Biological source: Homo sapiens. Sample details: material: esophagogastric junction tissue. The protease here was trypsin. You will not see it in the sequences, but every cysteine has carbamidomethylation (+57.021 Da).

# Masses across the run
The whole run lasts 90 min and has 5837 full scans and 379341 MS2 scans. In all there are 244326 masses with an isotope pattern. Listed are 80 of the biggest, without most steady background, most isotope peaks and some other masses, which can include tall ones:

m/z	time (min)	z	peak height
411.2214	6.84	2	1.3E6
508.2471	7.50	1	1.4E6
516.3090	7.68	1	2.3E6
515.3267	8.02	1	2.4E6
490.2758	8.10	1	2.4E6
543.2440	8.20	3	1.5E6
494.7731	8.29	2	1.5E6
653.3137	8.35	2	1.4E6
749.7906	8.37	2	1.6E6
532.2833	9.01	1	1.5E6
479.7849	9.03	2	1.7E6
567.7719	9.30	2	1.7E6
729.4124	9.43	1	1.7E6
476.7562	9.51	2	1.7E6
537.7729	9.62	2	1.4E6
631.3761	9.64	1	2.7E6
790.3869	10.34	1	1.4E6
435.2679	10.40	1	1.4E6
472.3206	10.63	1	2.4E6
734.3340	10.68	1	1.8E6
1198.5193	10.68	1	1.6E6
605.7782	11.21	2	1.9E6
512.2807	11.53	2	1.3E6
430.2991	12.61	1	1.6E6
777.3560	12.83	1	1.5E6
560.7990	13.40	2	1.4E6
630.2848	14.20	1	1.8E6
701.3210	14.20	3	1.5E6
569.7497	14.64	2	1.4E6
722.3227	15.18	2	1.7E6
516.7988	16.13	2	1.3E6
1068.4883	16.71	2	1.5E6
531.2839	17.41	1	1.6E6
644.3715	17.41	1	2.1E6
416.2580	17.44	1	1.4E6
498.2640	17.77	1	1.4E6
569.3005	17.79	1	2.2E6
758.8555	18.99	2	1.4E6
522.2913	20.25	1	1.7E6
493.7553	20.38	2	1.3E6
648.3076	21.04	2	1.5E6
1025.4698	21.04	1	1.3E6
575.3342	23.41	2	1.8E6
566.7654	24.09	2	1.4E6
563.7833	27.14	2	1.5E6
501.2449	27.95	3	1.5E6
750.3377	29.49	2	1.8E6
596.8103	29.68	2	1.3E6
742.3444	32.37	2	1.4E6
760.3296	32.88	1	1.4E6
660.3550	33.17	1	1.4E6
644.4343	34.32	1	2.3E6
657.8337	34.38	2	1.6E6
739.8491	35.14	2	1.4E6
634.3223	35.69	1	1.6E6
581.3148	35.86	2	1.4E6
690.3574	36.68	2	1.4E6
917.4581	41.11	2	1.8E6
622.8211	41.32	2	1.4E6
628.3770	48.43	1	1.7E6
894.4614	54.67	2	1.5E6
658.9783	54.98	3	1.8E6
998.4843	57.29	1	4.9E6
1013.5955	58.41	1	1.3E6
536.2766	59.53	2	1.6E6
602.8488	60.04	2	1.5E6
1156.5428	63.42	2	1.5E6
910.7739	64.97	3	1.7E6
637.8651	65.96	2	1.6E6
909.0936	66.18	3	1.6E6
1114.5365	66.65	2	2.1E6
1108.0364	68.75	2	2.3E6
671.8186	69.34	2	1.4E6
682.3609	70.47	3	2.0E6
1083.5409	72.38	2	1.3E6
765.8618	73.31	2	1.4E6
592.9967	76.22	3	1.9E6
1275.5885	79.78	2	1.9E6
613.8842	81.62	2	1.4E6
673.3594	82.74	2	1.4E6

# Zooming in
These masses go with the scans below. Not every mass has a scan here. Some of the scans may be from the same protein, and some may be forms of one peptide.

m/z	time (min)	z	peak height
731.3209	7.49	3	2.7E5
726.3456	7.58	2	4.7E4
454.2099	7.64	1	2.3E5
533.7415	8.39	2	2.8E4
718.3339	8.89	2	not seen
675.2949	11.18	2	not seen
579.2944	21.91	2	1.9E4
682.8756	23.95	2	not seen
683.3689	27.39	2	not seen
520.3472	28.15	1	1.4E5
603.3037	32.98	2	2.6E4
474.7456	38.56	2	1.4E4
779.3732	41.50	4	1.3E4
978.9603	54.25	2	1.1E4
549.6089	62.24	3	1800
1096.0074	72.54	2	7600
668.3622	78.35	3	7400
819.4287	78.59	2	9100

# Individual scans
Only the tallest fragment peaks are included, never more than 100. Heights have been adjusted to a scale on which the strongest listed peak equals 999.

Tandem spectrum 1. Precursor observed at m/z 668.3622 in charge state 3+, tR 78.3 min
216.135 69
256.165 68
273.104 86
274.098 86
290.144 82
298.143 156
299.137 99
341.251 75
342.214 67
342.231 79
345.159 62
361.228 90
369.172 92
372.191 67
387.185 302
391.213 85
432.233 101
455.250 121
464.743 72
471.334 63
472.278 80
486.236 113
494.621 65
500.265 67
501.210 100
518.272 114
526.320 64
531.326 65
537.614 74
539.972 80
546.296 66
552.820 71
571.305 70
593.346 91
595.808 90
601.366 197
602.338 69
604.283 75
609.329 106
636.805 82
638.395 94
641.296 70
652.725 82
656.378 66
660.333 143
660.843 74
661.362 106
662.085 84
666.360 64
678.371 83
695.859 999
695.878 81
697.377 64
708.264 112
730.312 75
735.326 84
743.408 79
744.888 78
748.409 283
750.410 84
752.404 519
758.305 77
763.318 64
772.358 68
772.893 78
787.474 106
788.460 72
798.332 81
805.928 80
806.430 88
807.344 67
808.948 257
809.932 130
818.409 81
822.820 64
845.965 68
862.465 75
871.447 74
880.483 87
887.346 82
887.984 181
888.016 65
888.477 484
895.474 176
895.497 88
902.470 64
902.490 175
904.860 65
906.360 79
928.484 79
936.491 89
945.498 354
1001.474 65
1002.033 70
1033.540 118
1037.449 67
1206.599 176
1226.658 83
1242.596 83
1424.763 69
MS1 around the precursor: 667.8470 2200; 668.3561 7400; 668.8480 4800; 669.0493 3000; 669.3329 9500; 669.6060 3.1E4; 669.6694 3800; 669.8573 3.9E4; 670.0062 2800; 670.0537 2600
Explained peaks: [(748.409, "y6"), (895.474, "y7 +F"), (1206.599, "y10 +SSH"), (660.333, "y11++ +L"), (695.859, "y12++ +A"), (752.404, "y13++ +L"), (808.948, "y14++ +L"), (887.984, "y16++ +SA"), (945.498, "y17++ +D"), (387.185, "b4"), (500.265, "b5 +L"), (432.233, "y3-H2O"), (743.408, "y13-H2O++"), (936.491, "y17-H2O++"), (298.143, "b3-H2O"), (369.172, "b4-H2O"), (472.278, "a5"), (1002.033, "precursor++")]
Ranked matches:
1) LDSALLALSSHFAQVQFR (confidence 0.99)
Protein: RUN domain-containing protein 1 (RUNDC1, Q96C34)

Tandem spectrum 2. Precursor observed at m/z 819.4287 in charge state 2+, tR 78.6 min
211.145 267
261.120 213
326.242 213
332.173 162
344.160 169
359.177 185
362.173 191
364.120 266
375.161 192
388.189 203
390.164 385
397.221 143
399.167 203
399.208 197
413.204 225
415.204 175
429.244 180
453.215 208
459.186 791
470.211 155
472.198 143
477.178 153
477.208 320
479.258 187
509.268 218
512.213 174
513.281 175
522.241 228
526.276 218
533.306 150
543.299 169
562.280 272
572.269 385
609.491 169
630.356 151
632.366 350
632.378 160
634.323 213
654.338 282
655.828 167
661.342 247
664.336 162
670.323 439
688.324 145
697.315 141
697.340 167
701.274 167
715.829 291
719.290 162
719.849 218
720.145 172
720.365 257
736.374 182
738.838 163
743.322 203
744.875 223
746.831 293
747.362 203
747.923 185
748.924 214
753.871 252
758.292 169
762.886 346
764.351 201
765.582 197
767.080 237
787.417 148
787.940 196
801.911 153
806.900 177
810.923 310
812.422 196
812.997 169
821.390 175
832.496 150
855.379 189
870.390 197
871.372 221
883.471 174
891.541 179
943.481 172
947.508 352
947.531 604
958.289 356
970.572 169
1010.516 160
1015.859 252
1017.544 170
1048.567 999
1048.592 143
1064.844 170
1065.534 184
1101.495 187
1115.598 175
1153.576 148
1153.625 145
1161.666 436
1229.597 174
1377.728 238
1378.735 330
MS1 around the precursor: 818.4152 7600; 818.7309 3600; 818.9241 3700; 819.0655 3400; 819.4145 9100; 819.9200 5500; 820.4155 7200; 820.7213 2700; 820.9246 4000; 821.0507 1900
Explained peaks: [(632.378, "y5"), (832.496, "y7 +SL"), (947.531, "y8 +D"), (1048.567, "y9 +T"), (1161.666, "y10 +I"), (1377.728, "y12 +ES"), (762.886, "y13++ +M[Oxidation]"), (390.164, "b3 +LM[Oxidation]E"), (477.208, "b4 +S"), (753.871, "y13-H2O++"), (413.204, "b4-CH4SO"), (459.186, "b4-H2O"), (572.269, "b5-H2O"), (362.173, "a3"), (810.923, "precursor-NH3++"), (1378.735, "y12 isotope")]
Ranked matches:
1) LM[Oxidation]ESITDSLQMLIK (confidence 0.99)
Protein: Synaptopodin-2 (SYNPO2, Q9UMS6)

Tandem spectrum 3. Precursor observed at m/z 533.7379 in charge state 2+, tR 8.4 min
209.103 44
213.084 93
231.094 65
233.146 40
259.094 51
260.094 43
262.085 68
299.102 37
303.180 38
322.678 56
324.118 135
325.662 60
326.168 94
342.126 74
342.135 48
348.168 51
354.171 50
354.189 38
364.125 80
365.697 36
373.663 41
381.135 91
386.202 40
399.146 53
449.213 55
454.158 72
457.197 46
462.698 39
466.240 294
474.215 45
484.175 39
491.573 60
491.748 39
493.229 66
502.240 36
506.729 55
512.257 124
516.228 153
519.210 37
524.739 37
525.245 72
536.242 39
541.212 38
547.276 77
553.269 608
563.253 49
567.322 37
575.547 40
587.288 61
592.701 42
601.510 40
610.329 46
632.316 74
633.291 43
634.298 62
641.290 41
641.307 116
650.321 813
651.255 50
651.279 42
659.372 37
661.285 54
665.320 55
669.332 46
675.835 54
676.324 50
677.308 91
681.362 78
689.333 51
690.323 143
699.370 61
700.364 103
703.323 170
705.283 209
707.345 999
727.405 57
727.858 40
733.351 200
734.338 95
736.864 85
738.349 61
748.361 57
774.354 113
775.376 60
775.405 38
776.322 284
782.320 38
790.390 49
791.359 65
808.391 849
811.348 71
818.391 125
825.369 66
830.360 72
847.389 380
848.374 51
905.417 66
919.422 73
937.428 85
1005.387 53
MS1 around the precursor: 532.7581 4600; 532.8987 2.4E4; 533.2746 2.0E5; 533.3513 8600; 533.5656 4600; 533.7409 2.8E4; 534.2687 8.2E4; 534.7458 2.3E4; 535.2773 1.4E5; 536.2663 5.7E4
Explained peaks: [(303.180, "y2 +QR"), (466.240, "y3 +Y"), (553.269, "y4 +S"), (650.321, "y5 +P"), (325.662, "y5++"), (707.345, "y6 +G"), (354.171, "y6++"), (808.391, "y7 +T"), (937.428, "y8 +E"), (259.094, "b2 +EE"), (449.213, "y3-NH3"), (536.242, "y4-NH3"), (632.316, "y5-H2O"), (633.291, "y5-NH3"), (689.333, "y6-H2O"), (690.323, "y6-NH3"), (790.390, "y7-H2O"), (791.359, "y7-NH3"), (919.422, "y8-H2O"), (342.126, "b3-H2O"), (399.146, "b4-H2O"), (231.094, "a2"), (524.739, "precursor-H2O++")]
Ranked matches:
1) EETGPSYQR (confidence 0.99)
Protein: Synaptopodin-2 (SYNPO2, Q9UMS6)

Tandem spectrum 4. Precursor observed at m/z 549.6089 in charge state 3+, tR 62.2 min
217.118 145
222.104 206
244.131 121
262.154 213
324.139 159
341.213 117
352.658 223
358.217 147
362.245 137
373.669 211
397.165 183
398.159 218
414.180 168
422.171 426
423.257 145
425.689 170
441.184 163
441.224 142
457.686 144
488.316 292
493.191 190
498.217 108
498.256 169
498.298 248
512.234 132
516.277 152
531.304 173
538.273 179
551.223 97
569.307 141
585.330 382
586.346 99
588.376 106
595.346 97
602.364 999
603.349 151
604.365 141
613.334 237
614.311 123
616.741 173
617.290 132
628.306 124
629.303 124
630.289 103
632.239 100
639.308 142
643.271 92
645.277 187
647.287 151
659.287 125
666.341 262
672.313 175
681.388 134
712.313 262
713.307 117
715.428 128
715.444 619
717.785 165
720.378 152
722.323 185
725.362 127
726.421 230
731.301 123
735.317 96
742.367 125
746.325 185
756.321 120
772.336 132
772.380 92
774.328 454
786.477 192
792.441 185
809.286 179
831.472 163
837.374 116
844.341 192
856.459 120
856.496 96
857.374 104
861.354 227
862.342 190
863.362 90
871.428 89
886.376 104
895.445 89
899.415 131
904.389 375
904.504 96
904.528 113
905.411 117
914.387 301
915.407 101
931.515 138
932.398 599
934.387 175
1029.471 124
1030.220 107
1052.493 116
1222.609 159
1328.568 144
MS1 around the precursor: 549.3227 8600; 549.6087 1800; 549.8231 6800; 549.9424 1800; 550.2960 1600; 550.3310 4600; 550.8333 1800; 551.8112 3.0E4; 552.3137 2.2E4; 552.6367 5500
Explained peaks: [(262.154, "y2 +SR"), (488.316, "y4 +LL"), (602.364, "y5 +N"), (715.444, "y6 +L"), (786.477, "y7 +A"), (441.184, "b4"), (498.217, "b5 +G"), (645.277, "b6 +F"), (774.328, "b7 +E"), (861.354, "b8 +S"), (932.398, "b9 +A"), (585.330, "y5-NH3"), (856.496, "y8-NH3"), (756.321, "b7-H2O"), (422.171, "b8-H2O++"), (914.387, "b9-H2O"), (457.686, "b9-H2O++"), (746.325, "a7")]
Ranked matches:
1) MAHTGFESALNLLSR (confidence 0.99)
Protein: RUN domain-containing protein 1 (RUNDC1, Q96C34)

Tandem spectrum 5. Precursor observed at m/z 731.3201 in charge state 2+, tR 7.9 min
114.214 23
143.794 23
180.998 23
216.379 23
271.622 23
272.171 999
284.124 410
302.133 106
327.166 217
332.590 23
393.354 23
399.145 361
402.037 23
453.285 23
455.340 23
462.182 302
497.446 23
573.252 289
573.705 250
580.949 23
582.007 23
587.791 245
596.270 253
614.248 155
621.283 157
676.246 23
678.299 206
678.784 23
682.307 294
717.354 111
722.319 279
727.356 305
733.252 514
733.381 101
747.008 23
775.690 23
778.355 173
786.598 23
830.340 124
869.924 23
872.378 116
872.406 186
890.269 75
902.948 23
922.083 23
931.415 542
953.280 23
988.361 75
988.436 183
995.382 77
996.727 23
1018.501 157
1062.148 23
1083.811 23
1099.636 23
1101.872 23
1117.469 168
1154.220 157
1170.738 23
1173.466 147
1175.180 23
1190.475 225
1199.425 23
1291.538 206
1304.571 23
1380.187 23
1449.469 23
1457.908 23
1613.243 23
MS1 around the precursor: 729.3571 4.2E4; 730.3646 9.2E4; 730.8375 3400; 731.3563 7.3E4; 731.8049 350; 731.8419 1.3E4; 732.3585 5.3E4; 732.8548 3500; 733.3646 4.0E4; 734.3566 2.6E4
Explained peaks: [(272.171, "y2 +PR"), (931.415, "y8"), (988.436, "y9 +G"), (1117.469, "y10 +E"), (1291.538, "y12 +SS"), (1190.475, "b12"), (327.166, "b4-H2O"), (1173.466, "b12-NH3"), (722.319, "precursor-H2O++")]
Ranked matches:
1) AVSSEGTEQGEDPR (confidence 0.55)
Protein: Synaptopodin-2 (SYNPO2, Q9UMS6), if the peptide is right

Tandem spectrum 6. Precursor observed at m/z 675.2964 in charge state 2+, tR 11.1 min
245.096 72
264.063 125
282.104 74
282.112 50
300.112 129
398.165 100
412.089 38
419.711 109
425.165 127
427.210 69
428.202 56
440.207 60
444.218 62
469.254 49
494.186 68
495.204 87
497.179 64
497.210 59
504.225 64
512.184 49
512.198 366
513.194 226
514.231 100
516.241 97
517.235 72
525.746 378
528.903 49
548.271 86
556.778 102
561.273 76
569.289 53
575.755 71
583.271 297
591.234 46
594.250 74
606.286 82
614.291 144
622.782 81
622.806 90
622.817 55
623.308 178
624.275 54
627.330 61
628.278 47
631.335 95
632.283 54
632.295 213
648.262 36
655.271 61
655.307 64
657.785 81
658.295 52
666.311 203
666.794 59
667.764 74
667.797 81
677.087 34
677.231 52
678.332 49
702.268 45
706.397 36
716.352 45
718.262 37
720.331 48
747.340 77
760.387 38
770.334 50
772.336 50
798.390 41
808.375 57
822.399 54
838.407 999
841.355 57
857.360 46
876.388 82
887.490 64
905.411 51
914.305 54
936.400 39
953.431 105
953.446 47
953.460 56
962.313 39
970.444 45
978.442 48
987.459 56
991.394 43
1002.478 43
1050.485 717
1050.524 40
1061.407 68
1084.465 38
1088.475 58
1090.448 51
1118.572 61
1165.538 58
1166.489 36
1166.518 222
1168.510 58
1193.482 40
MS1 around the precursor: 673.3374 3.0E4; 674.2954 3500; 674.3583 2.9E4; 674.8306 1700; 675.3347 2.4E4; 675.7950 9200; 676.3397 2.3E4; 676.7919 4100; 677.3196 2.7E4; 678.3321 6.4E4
Explained peaks: [(427.210, "y3 +HDR"), (514.231, "y4 +S"), (627.330, "y5 +L"), (838.407, "y7 +PN"), (419.711, "y7++"), (953.446, "y8 +D"), (1050.485, "y9 +P"), (525.746, "y9++"), (1165.538, "y10 +D"), (583.271, "y10++"), (512.198, "b5"), (497.210, "y4-NH3"), (936.400, "y8-NH3"), (517.235, "y9-NH3++"), (622.782, "y11-H2O++"), (282.112, "b3-H2O"), (494.186, "b5-H2O"), (591.234, "b6-H2O"), (905.411, "b9-H2O"), (666.311, "precursor-H2O++"), (666.794, "precursor-NH3++"), (425.165, "int(PDPD)")]
Ranked matches:
1) SPDPDPNLSHDR (confidence 0.99)
Protein: Synaptopodin-2 (SYNPO2, Q9UMS6)

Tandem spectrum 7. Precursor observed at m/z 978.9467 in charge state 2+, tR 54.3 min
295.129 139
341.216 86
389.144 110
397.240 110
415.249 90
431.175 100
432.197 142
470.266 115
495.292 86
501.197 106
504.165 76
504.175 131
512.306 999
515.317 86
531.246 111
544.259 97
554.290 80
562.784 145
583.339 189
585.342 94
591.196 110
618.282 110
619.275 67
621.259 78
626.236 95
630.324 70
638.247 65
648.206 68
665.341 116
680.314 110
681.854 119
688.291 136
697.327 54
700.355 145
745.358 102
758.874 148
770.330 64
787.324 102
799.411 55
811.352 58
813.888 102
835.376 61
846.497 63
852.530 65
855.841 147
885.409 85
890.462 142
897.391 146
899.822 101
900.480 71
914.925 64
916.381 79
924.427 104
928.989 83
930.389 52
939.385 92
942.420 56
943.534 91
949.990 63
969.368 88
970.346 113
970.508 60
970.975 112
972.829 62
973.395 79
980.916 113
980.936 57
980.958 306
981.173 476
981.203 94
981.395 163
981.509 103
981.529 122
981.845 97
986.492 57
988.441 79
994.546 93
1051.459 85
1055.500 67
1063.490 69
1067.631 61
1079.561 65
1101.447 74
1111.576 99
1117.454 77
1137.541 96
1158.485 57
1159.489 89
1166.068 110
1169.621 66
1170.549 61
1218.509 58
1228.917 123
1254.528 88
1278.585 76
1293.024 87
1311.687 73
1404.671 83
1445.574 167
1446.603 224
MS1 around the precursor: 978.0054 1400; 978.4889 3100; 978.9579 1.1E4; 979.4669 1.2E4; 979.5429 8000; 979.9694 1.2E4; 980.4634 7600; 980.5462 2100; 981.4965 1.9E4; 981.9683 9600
Explained peaks: [(415.249, "y4"), (512.306, "y5 +P"), (583.339, "y6 +A"), (799.411, "y8 +SE"), (1170.549, "y12"), (389.144, "b3 +ECV"), (504.175, "b4 +D"), (591.196, "b5 +S"), (787.324, "b7 +PV"), (916.381, "b8 +E"), (973.395, "b9 +G"), (1158.485, "b11 +GQ"), (1445.574, "b14 +SEA"), (397.240, "y4-H2O")]
Ranked matches:
1) ECVDSPVEGGQSEAPPSLV (confidence 0.99)
Protein: Synaptopodin-2 (SYNPO2, Q9UMS6)

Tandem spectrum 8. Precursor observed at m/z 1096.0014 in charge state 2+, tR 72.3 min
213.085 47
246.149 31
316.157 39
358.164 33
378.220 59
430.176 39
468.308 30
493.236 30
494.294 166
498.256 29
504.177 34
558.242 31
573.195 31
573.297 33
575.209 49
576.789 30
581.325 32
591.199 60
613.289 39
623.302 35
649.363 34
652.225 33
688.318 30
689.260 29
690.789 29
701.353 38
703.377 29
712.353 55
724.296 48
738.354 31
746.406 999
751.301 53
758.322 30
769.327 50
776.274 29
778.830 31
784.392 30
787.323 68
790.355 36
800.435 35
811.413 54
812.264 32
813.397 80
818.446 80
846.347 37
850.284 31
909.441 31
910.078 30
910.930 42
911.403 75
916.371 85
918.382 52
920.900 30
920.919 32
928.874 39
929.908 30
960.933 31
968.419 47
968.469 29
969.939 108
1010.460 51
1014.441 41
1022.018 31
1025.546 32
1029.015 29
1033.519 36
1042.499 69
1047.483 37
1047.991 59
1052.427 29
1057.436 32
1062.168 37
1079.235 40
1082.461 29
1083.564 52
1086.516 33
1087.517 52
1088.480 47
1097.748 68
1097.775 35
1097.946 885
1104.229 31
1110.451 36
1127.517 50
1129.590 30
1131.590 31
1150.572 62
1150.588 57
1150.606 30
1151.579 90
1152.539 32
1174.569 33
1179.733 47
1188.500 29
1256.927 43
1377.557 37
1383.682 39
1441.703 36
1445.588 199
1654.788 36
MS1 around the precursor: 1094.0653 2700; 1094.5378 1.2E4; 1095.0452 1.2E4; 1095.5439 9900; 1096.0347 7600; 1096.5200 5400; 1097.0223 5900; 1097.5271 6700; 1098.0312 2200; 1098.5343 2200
Against scan 7, the neutral mass is about 234.11 Da heavier. Shared peaks include scan 7's b4, b5, b7, b8 and b14. Moved by the same mass: that scan's y4 to 649.363 (y6 here), y5 to 746.406 (y7 here), y8 to 1033.519 (y10 here).
Explained peaks: [(649.363, "y6"), (746.406, "y7 +P"), (1033.519, "y10 +SEA"), (504.177, "b4"), (591.199, "b5 +S"), (787.323, "b7 +PV"), (916.371, "b8 +E"), (1445.588, "b14"), (573.195, "b5-H2O"), (769.327, "b7-H2O"), (494.294, "int(PPSLV)"), (581.325, "int(PPSLVS)")]
Ranked matches:
1) ECVDSPVEGGQSEAPPSLVSF (confidence 0.85)
Protein: Synaptopodin-2 (SYNPO2, Q9UMS6)

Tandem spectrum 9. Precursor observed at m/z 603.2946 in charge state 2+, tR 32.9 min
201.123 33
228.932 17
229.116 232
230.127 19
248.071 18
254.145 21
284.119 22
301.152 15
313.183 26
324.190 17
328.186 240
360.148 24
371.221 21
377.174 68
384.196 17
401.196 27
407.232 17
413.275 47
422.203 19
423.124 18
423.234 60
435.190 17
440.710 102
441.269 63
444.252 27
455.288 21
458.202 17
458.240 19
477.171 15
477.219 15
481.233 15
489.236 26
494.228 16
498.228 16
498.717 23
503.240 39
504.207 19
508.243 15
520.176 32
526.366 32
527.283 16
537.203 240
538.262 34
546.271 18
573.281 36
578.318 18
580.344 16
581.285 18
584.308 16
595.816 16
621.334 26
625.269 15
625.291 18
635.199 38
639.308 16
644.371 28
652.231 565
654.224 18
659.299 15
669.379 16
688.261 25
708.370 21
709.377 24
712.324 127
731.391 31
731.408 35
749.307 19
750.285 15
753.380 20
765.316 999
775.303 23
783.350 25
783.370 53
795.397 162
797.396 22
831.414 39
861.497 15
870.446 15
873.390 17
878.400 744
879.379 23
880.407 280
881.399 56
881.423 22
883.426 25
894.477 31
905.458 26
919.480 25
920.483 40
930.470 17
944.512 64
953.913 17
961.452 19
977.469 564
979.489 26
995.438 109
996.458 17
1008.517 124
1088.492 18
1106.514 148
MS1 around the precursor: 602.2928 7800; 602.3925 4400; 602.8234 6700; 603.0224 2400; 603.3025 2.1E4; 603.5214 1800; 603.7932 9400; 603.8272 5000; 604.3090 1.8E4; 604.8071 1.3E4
Explained peaks: [(377.174, "y3 +SDR"), (537.203, "y4 +C"), (652.231, "y5 +D"), (765.316, "y6 +L"), (878.400, "y7 +I"), (977.469, "y8 +V"), (489.236, "y8++"), (1106.514, "y9 +E"), (229.116, "b2 +VE"), (328.186, "b3 +V"), (441.269, "b4 +I"), (669.379, "b6 +LD"), (360.148, "y3-NH3"), (520.176, "y4-NH3"), (635.199, "y5-NH3"), (1088.492, "y9-H2O"), (201.123, "a2"), (413.275, "a4"), (455.288, "int(EVIL)")]
Ranked matches:
1) VEVILDCSDR (confidence 0.99)
Protein: Synaptopodin-2 (SYNPO2, Q9UMS6)
Likely co-fragmented peptide: VVNVSSIM[Oxidation]SVR [z=2] - b3 313.183, y5 621.334, y6 708.370, y7 795.397

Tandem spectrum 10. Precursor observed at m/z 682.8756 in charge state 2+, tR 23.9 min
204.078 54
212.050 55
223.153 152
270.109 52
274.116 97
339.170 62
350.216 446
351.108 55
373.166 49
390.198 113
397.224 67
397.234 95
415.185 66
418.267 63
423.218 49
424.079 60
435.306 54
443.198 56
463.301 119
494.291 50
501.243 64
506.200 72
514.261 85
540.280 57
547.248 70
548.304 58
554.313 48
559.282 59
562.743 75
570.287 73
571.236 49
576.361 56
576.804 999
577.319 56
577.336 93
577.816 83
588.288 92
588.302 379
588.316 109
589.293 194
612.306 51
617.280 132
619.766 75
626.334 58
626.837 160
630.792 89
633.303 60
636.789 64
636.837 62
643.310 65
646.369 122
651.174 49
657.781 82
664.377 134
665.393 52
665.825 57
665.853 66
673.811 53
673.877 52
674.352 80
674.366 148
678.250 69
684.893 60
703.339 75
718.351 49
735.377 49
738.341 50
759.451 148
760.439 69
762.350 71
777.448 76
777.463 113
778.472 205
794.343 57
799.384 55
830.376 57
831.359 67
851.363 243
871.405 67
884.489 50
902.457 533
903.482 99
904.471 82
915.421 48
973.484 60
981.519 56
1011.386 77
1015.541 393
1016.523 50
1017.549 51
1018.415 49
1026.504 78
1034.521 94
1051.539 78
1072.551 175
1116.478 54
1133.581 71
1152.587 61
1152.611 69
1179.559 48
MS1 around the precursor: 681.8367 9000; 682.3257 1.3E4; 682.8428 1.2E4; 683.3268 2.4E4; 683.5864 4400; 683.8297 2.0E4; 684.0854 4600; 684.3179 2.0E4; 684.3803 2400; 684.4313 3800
Explained peaks: [(390.198, "y3 +NEK"), (588.302, "y5 +PT"), (902.457, "y8 +NSI"), (1015.541, "y9 +I"), (1152.611, "y10 +H"), (576.804, "y10++"), (626.334, "y11++ +V"), (350.216, "b3 +IVH"), (463.301, "b4 +I"), (577.336, "b5 +N"), (664.377, "b6 +S"), (777.463, "b7 +I"), (373.166, "y3-NH3"), (570.287, "y5-H2O"), (646.369, "b6-H2O"), (759.451, "b7-H2O"), (760.439, "b7-NH3"), (435.306, "a4"), (673.877, "precursor-H2O++"), (674.366, "precursor-NH3++")]
Ranked matches:
1) IVHINSIPTNEK (confidence 0.99)
Protein: Synaptopodin-2 (SYNPO2, Q9UMS6)

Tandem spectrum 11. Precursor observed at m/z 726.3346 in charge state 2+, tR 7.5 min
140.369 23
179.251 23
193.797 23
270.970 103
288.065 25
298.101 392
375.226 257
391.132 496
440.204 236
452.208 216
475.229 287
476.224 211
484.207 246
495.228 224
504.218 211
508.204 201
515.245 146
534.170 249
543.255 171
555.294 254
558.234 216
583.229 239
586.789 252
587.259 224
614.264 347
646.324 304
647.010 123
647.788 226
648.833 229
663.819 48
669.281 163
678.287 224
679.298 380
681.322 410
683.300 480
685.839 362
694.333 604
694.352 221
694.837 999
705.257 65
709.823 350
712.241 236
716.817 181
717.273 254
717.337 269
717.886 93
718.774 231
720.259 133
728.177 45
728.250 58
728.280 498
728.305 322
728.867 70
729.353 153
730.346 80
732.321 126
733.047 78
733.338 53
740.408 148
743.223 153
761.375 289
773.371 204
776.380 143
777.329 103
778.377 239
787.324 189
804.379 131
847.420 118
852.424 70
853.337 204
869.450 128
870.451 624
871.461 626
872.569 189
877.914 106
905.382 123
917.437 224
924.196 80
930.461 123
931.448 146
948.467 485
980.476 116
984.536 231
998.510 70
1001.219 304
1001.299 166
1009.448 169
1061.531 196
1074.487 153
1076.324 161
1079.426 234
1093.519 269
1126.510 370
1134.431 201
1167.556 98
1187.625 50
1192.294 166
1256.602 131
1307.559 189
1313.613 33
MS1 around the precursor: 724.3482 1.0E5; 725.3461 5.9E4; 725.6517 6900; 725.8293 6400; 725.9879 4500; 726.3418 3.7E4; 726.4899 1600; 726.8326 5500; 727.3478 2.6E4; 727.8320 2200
Explained peaks: [(776.380, "y6"), (847.420, "y7 +A"), (948.467, "y8 +T"), (1061.531, "y9 +I"), (391.132, "b3 +M[Oxidation]DQ"), (504.218, "b4 +I"), (930.461, "y8-H2O"), (931.448, "y8-NH3"), (586.789, "y10-NH3++"), (587.259, "b5-H2O"), (787.324, "b7-NH3"), (717.337, "precursor-H2O++")]
Ranked matches:
1) M[Oxidation]DQITAQKEEDK (confidence 0.90)
Protein: Synaptopodin-2 (SYNPO2, Q9UMS6)

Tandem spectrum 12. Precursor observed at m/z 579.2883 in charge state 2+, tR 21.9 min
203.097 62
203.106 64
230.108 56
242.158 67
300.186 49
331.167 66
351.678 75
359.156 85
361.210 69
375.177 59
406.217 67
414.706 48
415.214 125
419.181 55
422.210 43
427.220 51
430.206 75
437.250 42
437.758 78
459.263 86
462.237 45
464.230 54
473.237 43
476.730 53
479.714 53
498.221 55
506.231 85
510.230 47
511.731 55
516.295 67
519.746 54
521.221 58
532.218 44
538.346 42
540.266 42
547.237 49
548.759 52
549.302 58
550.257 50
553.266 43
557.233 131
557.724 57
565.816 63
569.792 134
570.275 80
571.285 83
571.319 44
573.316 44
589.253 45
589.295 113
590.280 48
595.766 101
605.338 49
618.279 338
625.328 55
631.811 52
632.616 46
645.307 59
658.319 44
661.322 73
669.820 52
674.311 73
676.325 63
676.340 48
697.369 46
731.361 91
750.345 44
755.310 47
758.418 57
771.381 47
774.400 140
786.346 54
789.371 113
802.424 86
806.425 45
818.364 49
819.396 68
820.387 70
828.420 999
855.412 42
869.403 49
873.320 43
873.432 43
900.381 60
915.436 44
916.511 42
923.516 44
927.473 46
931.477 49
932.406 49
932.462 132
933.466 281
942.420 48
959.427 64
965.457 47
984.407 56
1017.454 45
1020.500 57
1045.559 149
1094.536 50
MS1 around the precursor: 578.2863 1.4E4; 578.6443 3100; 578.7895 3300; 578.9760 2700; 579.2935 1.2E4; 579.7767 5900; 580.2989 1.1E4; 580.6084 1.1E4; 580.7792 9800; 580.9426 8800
Explained peaks: [(547.237, "y4"), (618.279, "y5 +A"), (731.361, "y6 +L"), (828.420, "y7 +P"), (414.706, "y7++"), (927.473, "y8 +V"), (427.220, "b4"), (855.412, "b8"), (965.457, "b9-H2O"), (203.106, "a2"), (570.275, "precursor-H2O++")]
Ranked matches:
1) TEVPLAEN[Deamidated]QR (confidence 0.55)
2) TEVPLAENQ[Deamidated]R (confidence 0.40)
Protein: Synaptopodin-2 (SYNPO2, Q9UMS6)

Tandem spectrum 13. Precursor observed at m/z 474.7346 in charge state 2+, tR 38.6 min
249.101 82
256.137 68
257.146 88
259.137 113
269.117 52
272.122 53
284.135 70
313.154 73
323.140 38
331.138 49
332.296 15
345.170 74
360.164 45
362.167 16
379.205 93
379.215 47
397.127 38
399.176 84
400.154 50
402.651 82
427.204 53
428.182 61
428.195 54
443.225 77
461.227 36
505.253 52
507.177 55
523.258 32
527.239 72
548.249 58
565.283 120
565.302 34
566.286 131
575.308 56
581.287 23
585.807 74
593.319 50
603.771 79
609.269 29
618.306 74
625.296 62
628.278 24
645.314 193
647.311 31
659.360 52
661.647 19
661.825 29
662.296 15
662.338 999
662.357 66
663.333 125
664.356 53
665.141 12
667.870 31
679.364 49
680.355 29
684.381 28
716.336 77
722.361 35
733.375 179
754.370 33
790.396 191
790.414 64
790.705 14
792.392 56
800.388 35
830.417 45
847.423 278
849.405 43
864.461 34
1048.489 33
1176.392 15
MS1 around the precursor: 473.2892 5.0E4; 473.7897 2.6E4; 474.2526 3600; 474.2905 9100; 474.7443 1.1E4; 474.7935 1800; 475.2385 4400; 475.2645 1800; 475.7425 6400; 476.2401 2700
Explained peaks: [(379.205, "y3 +GFR"), (565.283, "y4 +W"), (662.338, "y5 +P"), (733.375, "y6 +A"), (790.396, "y7 +G"), (847.423, "y8 +G"), (645.314, "y5-NH3"), (609.269, "b7-H2O")]
Ranked matches:
1) TGGAPWGFR (confidence 0.99)
Protein: Synaptopodin-2 (SYNPO2, Q9UMS6)

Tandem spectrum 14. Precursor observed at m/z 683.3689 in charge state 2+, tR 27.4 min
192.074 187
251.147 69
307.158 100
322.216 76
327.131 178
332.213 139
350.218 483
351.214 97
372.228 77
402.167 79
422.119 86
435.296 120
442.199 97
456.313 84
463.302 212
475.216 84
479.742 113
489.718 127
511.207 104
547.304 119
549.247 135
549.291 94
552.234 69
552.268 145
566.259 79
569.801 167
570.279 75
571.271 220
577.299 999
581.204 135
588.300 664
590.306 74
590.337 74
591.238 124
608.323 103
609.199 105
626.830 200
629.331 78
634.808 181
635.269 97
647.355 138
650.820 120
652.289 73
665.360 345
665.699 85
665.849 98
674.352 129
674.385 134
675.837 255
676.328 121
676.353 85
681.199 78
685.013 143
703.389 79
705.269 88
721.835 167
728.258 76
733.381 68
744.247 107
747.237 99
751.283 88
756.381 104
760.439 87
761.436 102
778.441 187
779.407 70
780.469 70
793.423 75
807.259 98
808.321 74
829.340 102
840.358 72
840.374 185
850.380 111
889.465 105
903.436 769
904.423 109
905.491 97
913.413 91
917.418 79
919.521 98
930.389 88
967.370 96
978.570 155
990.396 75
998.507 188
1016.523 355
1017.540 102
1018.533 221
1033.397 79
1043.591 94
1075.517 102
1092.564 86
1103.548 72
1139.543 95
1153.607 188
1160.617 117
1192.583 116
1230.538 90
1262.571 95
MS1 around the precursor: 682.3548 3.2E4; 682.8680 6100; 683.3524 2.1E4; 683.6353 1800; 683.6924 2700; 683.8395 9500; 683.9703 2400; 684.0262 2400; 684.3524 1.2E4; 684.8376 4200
Compared with scan 10, the neutral mass is about 0.99 Da heavier. Shared peaks include that scan's b3, b4 and y5. Shifted by that mass, divided by the ion's charge: that scan's b6 to 665.360, b7 to 778.441, y8 to 903.436, y9 to 1016.523, y10++ to 577.299.
Explained peaks: [(588.300, "y5"), (903.436, "y8 +N[Deamidated]SI"), (1016.523, "y9 +I"), (577.299, "y10++ +H"), (626.830, "y11++ +V"), (350.218, "b3 +IVH"), (463.302, "b4 +I"), (665.360, "b6 +N[Deamidated]S"), (778.441, "b7 +I"), (570.279, "y5-H2O"), (571.271, "y5-NH3"), (998.507, "y9-H2O"), (332.213, "b3-H2O"), (647.355, "b6-H2O"), (760.439, "b7-H2O")]
Ranked matches:
1) IVHIN[Deamidated]SIPTNEK (confidence 0.95)
Protein: Synaptopodin-2 (SYNPO2, Q9UMS6)

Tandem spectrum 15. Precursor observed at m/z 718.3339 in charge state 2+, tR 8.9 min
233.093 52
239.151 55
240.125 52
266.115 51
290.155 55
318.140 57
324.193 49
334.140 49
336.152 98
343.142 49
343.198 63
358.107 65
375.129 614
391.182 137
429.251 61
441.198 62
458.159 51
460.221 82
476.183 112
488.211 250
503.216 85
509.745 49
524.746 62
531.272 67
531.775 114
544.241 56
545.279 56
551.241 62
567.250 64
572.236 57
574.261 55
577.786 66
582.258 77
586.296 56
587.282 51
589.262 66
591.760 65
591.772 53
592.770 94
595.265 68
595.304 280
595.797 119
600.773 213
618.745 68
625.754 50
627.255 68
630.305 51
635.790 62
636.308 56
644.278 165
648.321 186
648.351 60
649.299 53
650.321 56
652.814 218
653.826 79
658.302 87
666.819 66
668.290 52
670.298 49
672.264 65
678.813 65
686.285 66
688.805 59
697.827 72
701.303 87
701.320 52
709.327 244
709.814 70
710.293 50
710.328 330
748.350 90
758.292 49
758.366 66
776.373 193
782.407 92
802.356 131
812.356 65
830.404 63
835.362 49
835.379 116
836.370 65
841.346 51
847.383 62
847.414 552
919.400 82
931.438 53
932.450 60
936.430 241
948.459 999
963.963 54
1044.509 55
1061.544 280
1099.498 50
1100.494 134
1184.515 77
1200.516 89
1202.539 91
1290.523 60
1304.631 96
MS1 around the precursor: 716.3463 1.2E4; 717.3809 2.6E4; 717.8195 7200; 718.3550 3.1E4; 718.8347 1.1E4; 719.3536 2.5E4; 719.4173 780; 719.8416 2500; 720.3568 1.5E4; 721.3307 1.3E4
Against scan 11, this peptide measures about 16.00 Da lighter. The peaks in common include scan 11's y6, y7, y8 and y9. Moved by the same mass: that scan's b3 to 375.129, b4 to 488.211.
Explained peaks: [(391.182, "y3 +EDK"), (648.321, "y5 +KE"), (776.373, "y6 +Q"), (847.414, "y7 +A"), (948.459, "y8 +T"), (1061.544, "y9 +I"), (531.272, "y9++"), (595.304, "y10++ +Q"), (1304.631, "y11 +D"), (652.814, "y11++"), (375.129, "b3 +MDQ"), (488.211, "b4 +I"), (589.262, "b5 +T"), (630.305, "y5-H2O"), (758.366, "y6-H2O"), (931.438, "y8-NH3"), (1044.509, "y9-NH3"), (586.296, "y10-H2O++"), (358.107, "b3-NH3"), (572.236, "b5-NH3"), (460.221, "a4"), (709.327, "precursor-H2O++"), (709.814, "precursor-NH3++"), (343.198, "int(QIT)"), (932.450, "y8-NH3 isotope")]
Ranked matches:
1) MDQITAQKEEDK (confidence 0.99)
Protein: Synaptopodin-2 (SYNPO2, Q9UMS6)

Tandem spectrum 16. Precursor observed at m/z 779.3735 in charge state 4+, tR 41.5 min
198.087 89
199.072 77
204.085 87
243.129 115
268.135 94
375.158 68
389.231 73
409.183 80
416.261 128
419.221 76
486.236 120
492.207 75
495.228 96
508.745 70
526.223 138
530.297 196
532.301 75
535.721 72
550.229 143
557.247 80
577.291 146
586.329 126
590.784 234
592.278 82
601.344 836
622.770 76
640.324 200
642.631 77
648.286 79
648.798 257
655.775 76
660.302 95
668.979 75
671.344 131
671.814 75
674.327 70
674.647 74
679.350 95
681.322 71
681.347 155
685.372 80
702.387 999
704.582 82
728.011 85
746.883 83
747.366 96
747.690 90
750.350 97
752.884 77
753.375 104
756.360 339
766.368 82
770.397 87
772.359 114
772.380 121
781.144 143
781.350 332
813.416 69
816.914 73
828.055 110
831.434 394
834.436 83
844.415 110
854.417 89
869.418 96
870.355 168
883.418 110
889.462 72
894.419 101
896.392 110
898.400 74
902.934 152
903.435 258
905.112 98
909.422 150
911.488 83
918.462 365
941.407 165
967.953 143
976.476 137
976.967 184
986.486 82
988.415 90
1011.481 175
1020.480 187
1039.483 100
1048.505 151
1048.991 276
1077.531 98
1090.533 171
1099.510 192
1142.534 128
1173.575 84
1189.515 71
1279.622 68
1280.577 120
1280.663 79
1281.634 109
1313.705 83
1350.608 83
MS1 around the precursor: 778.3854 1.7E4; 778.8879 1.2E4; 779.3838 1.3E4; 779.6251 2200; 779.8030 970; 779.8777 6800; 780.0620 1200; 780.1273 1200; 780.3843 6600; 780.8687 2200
Explained peaks: [(416.261, "y3 +IQR"), (530.297, "y4 +N"), (601.344, "y5 +A"), (702.387, "y6 +T"), (831.434, "y7 +E"), (918.462, "y8 +S"), (967.953, "y18++"), (986.486, "b9"), (590.784, "b11++ +GH"), (1279.622, "b12 +V"), (640.324, "b12++"), (752.884, "b14++ +PQ"), (816.914, "b15++ +Q"), (902.934, "b17++ +N[Deamidated]G"), (976.476, "b18++ +F"), (1048.505, "b20++ +SG"), (1142.534, "b22++ +TS"), (685.372, "y6-NH3"), (813.416, "y7-H2O"), (1350.608, "y13-NH3"), (909.422, "y17-H2O++"), (894.419, "b17-NH3++"), (1011.481, "b19-NH3++"), (1039.483, "b20-H2O++"), (526.223, "int(PQQN[Deamidated]G)"), (903.435, "b17++ isotope")]
Ranked matches:
1) SYIEVSHGLGHVPQQN[Deamidated]GFSGTSETANIQR (confidence 0.90)
Protein: Synaptopodin-2 (SYNPO2, Q9UMS6)

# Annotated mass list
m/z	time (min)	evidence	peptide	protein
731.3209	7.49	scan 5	AVSSEGTEQGEDPR (uncertain)	SYNPO2, if the peptide is right
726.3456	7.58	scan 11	M[Oxidation]DQITAQKEEDK	SYNPO2
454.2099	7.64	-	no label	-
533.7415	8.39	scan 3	EETGPSYQR	SYNPO2
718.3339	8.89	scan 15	MDQITAQKEEDK	SYNPO2
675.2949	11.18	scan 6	SPDPDPNLSHDR	SYNPO2
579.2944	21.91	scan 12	TEVPLAEN[Deamidated]QR (site uncertain)	SYNPO2
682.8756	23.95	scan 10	IVHINSIPTNEK	SYNPO2
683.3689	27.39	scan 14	IVHIN[Deamidated]SIPTNEK	SYNPO2
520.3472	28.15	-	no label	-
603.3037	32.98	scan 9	VEVILDCSDR	SYNPO2
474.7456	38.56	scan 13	TGGAPWGFR	SYNPO2
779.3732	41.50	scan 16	SYIEVSHGLGHVPQQN[Deamidated]GFSGTSETANIQR	SYNPO2
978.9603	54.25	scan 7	ECVDSPVEGGQSEAPPSLV	SYNPO2
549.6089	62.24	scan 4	MAHTGFESALNLLSR	RUNDC1
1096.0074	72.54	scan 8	ECVDSPVEGGQSEAPPSLVSF	SYNPO2
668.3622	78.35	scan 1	LDSALLALSSHFAQVQFR	RUNDC1
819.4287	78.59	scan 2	LM[Oxidation]ESITDSLQMLIK	SYNPO2

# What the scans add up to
- Scans 1 and 4: 2 peptides of RUN domain-containing protein 1 (RUNDC1, Q96C34). These scans cover residues 90-107 and 575-589 of its 613 residues.
- Scans 2, 3, 6, 7, 8, 9, 10, 11, 12, 13, 14, 15 and 16: 11 peptides of Synaptopodin-2 (SYNPO2, Q9UMS6). These scans cover residues 12-20, 72-85, 138-147, 158-166, 226-249, 284-293, 306-326, 502-513 and 553-581 of its 1093 residues. Scan 5 may belong here too.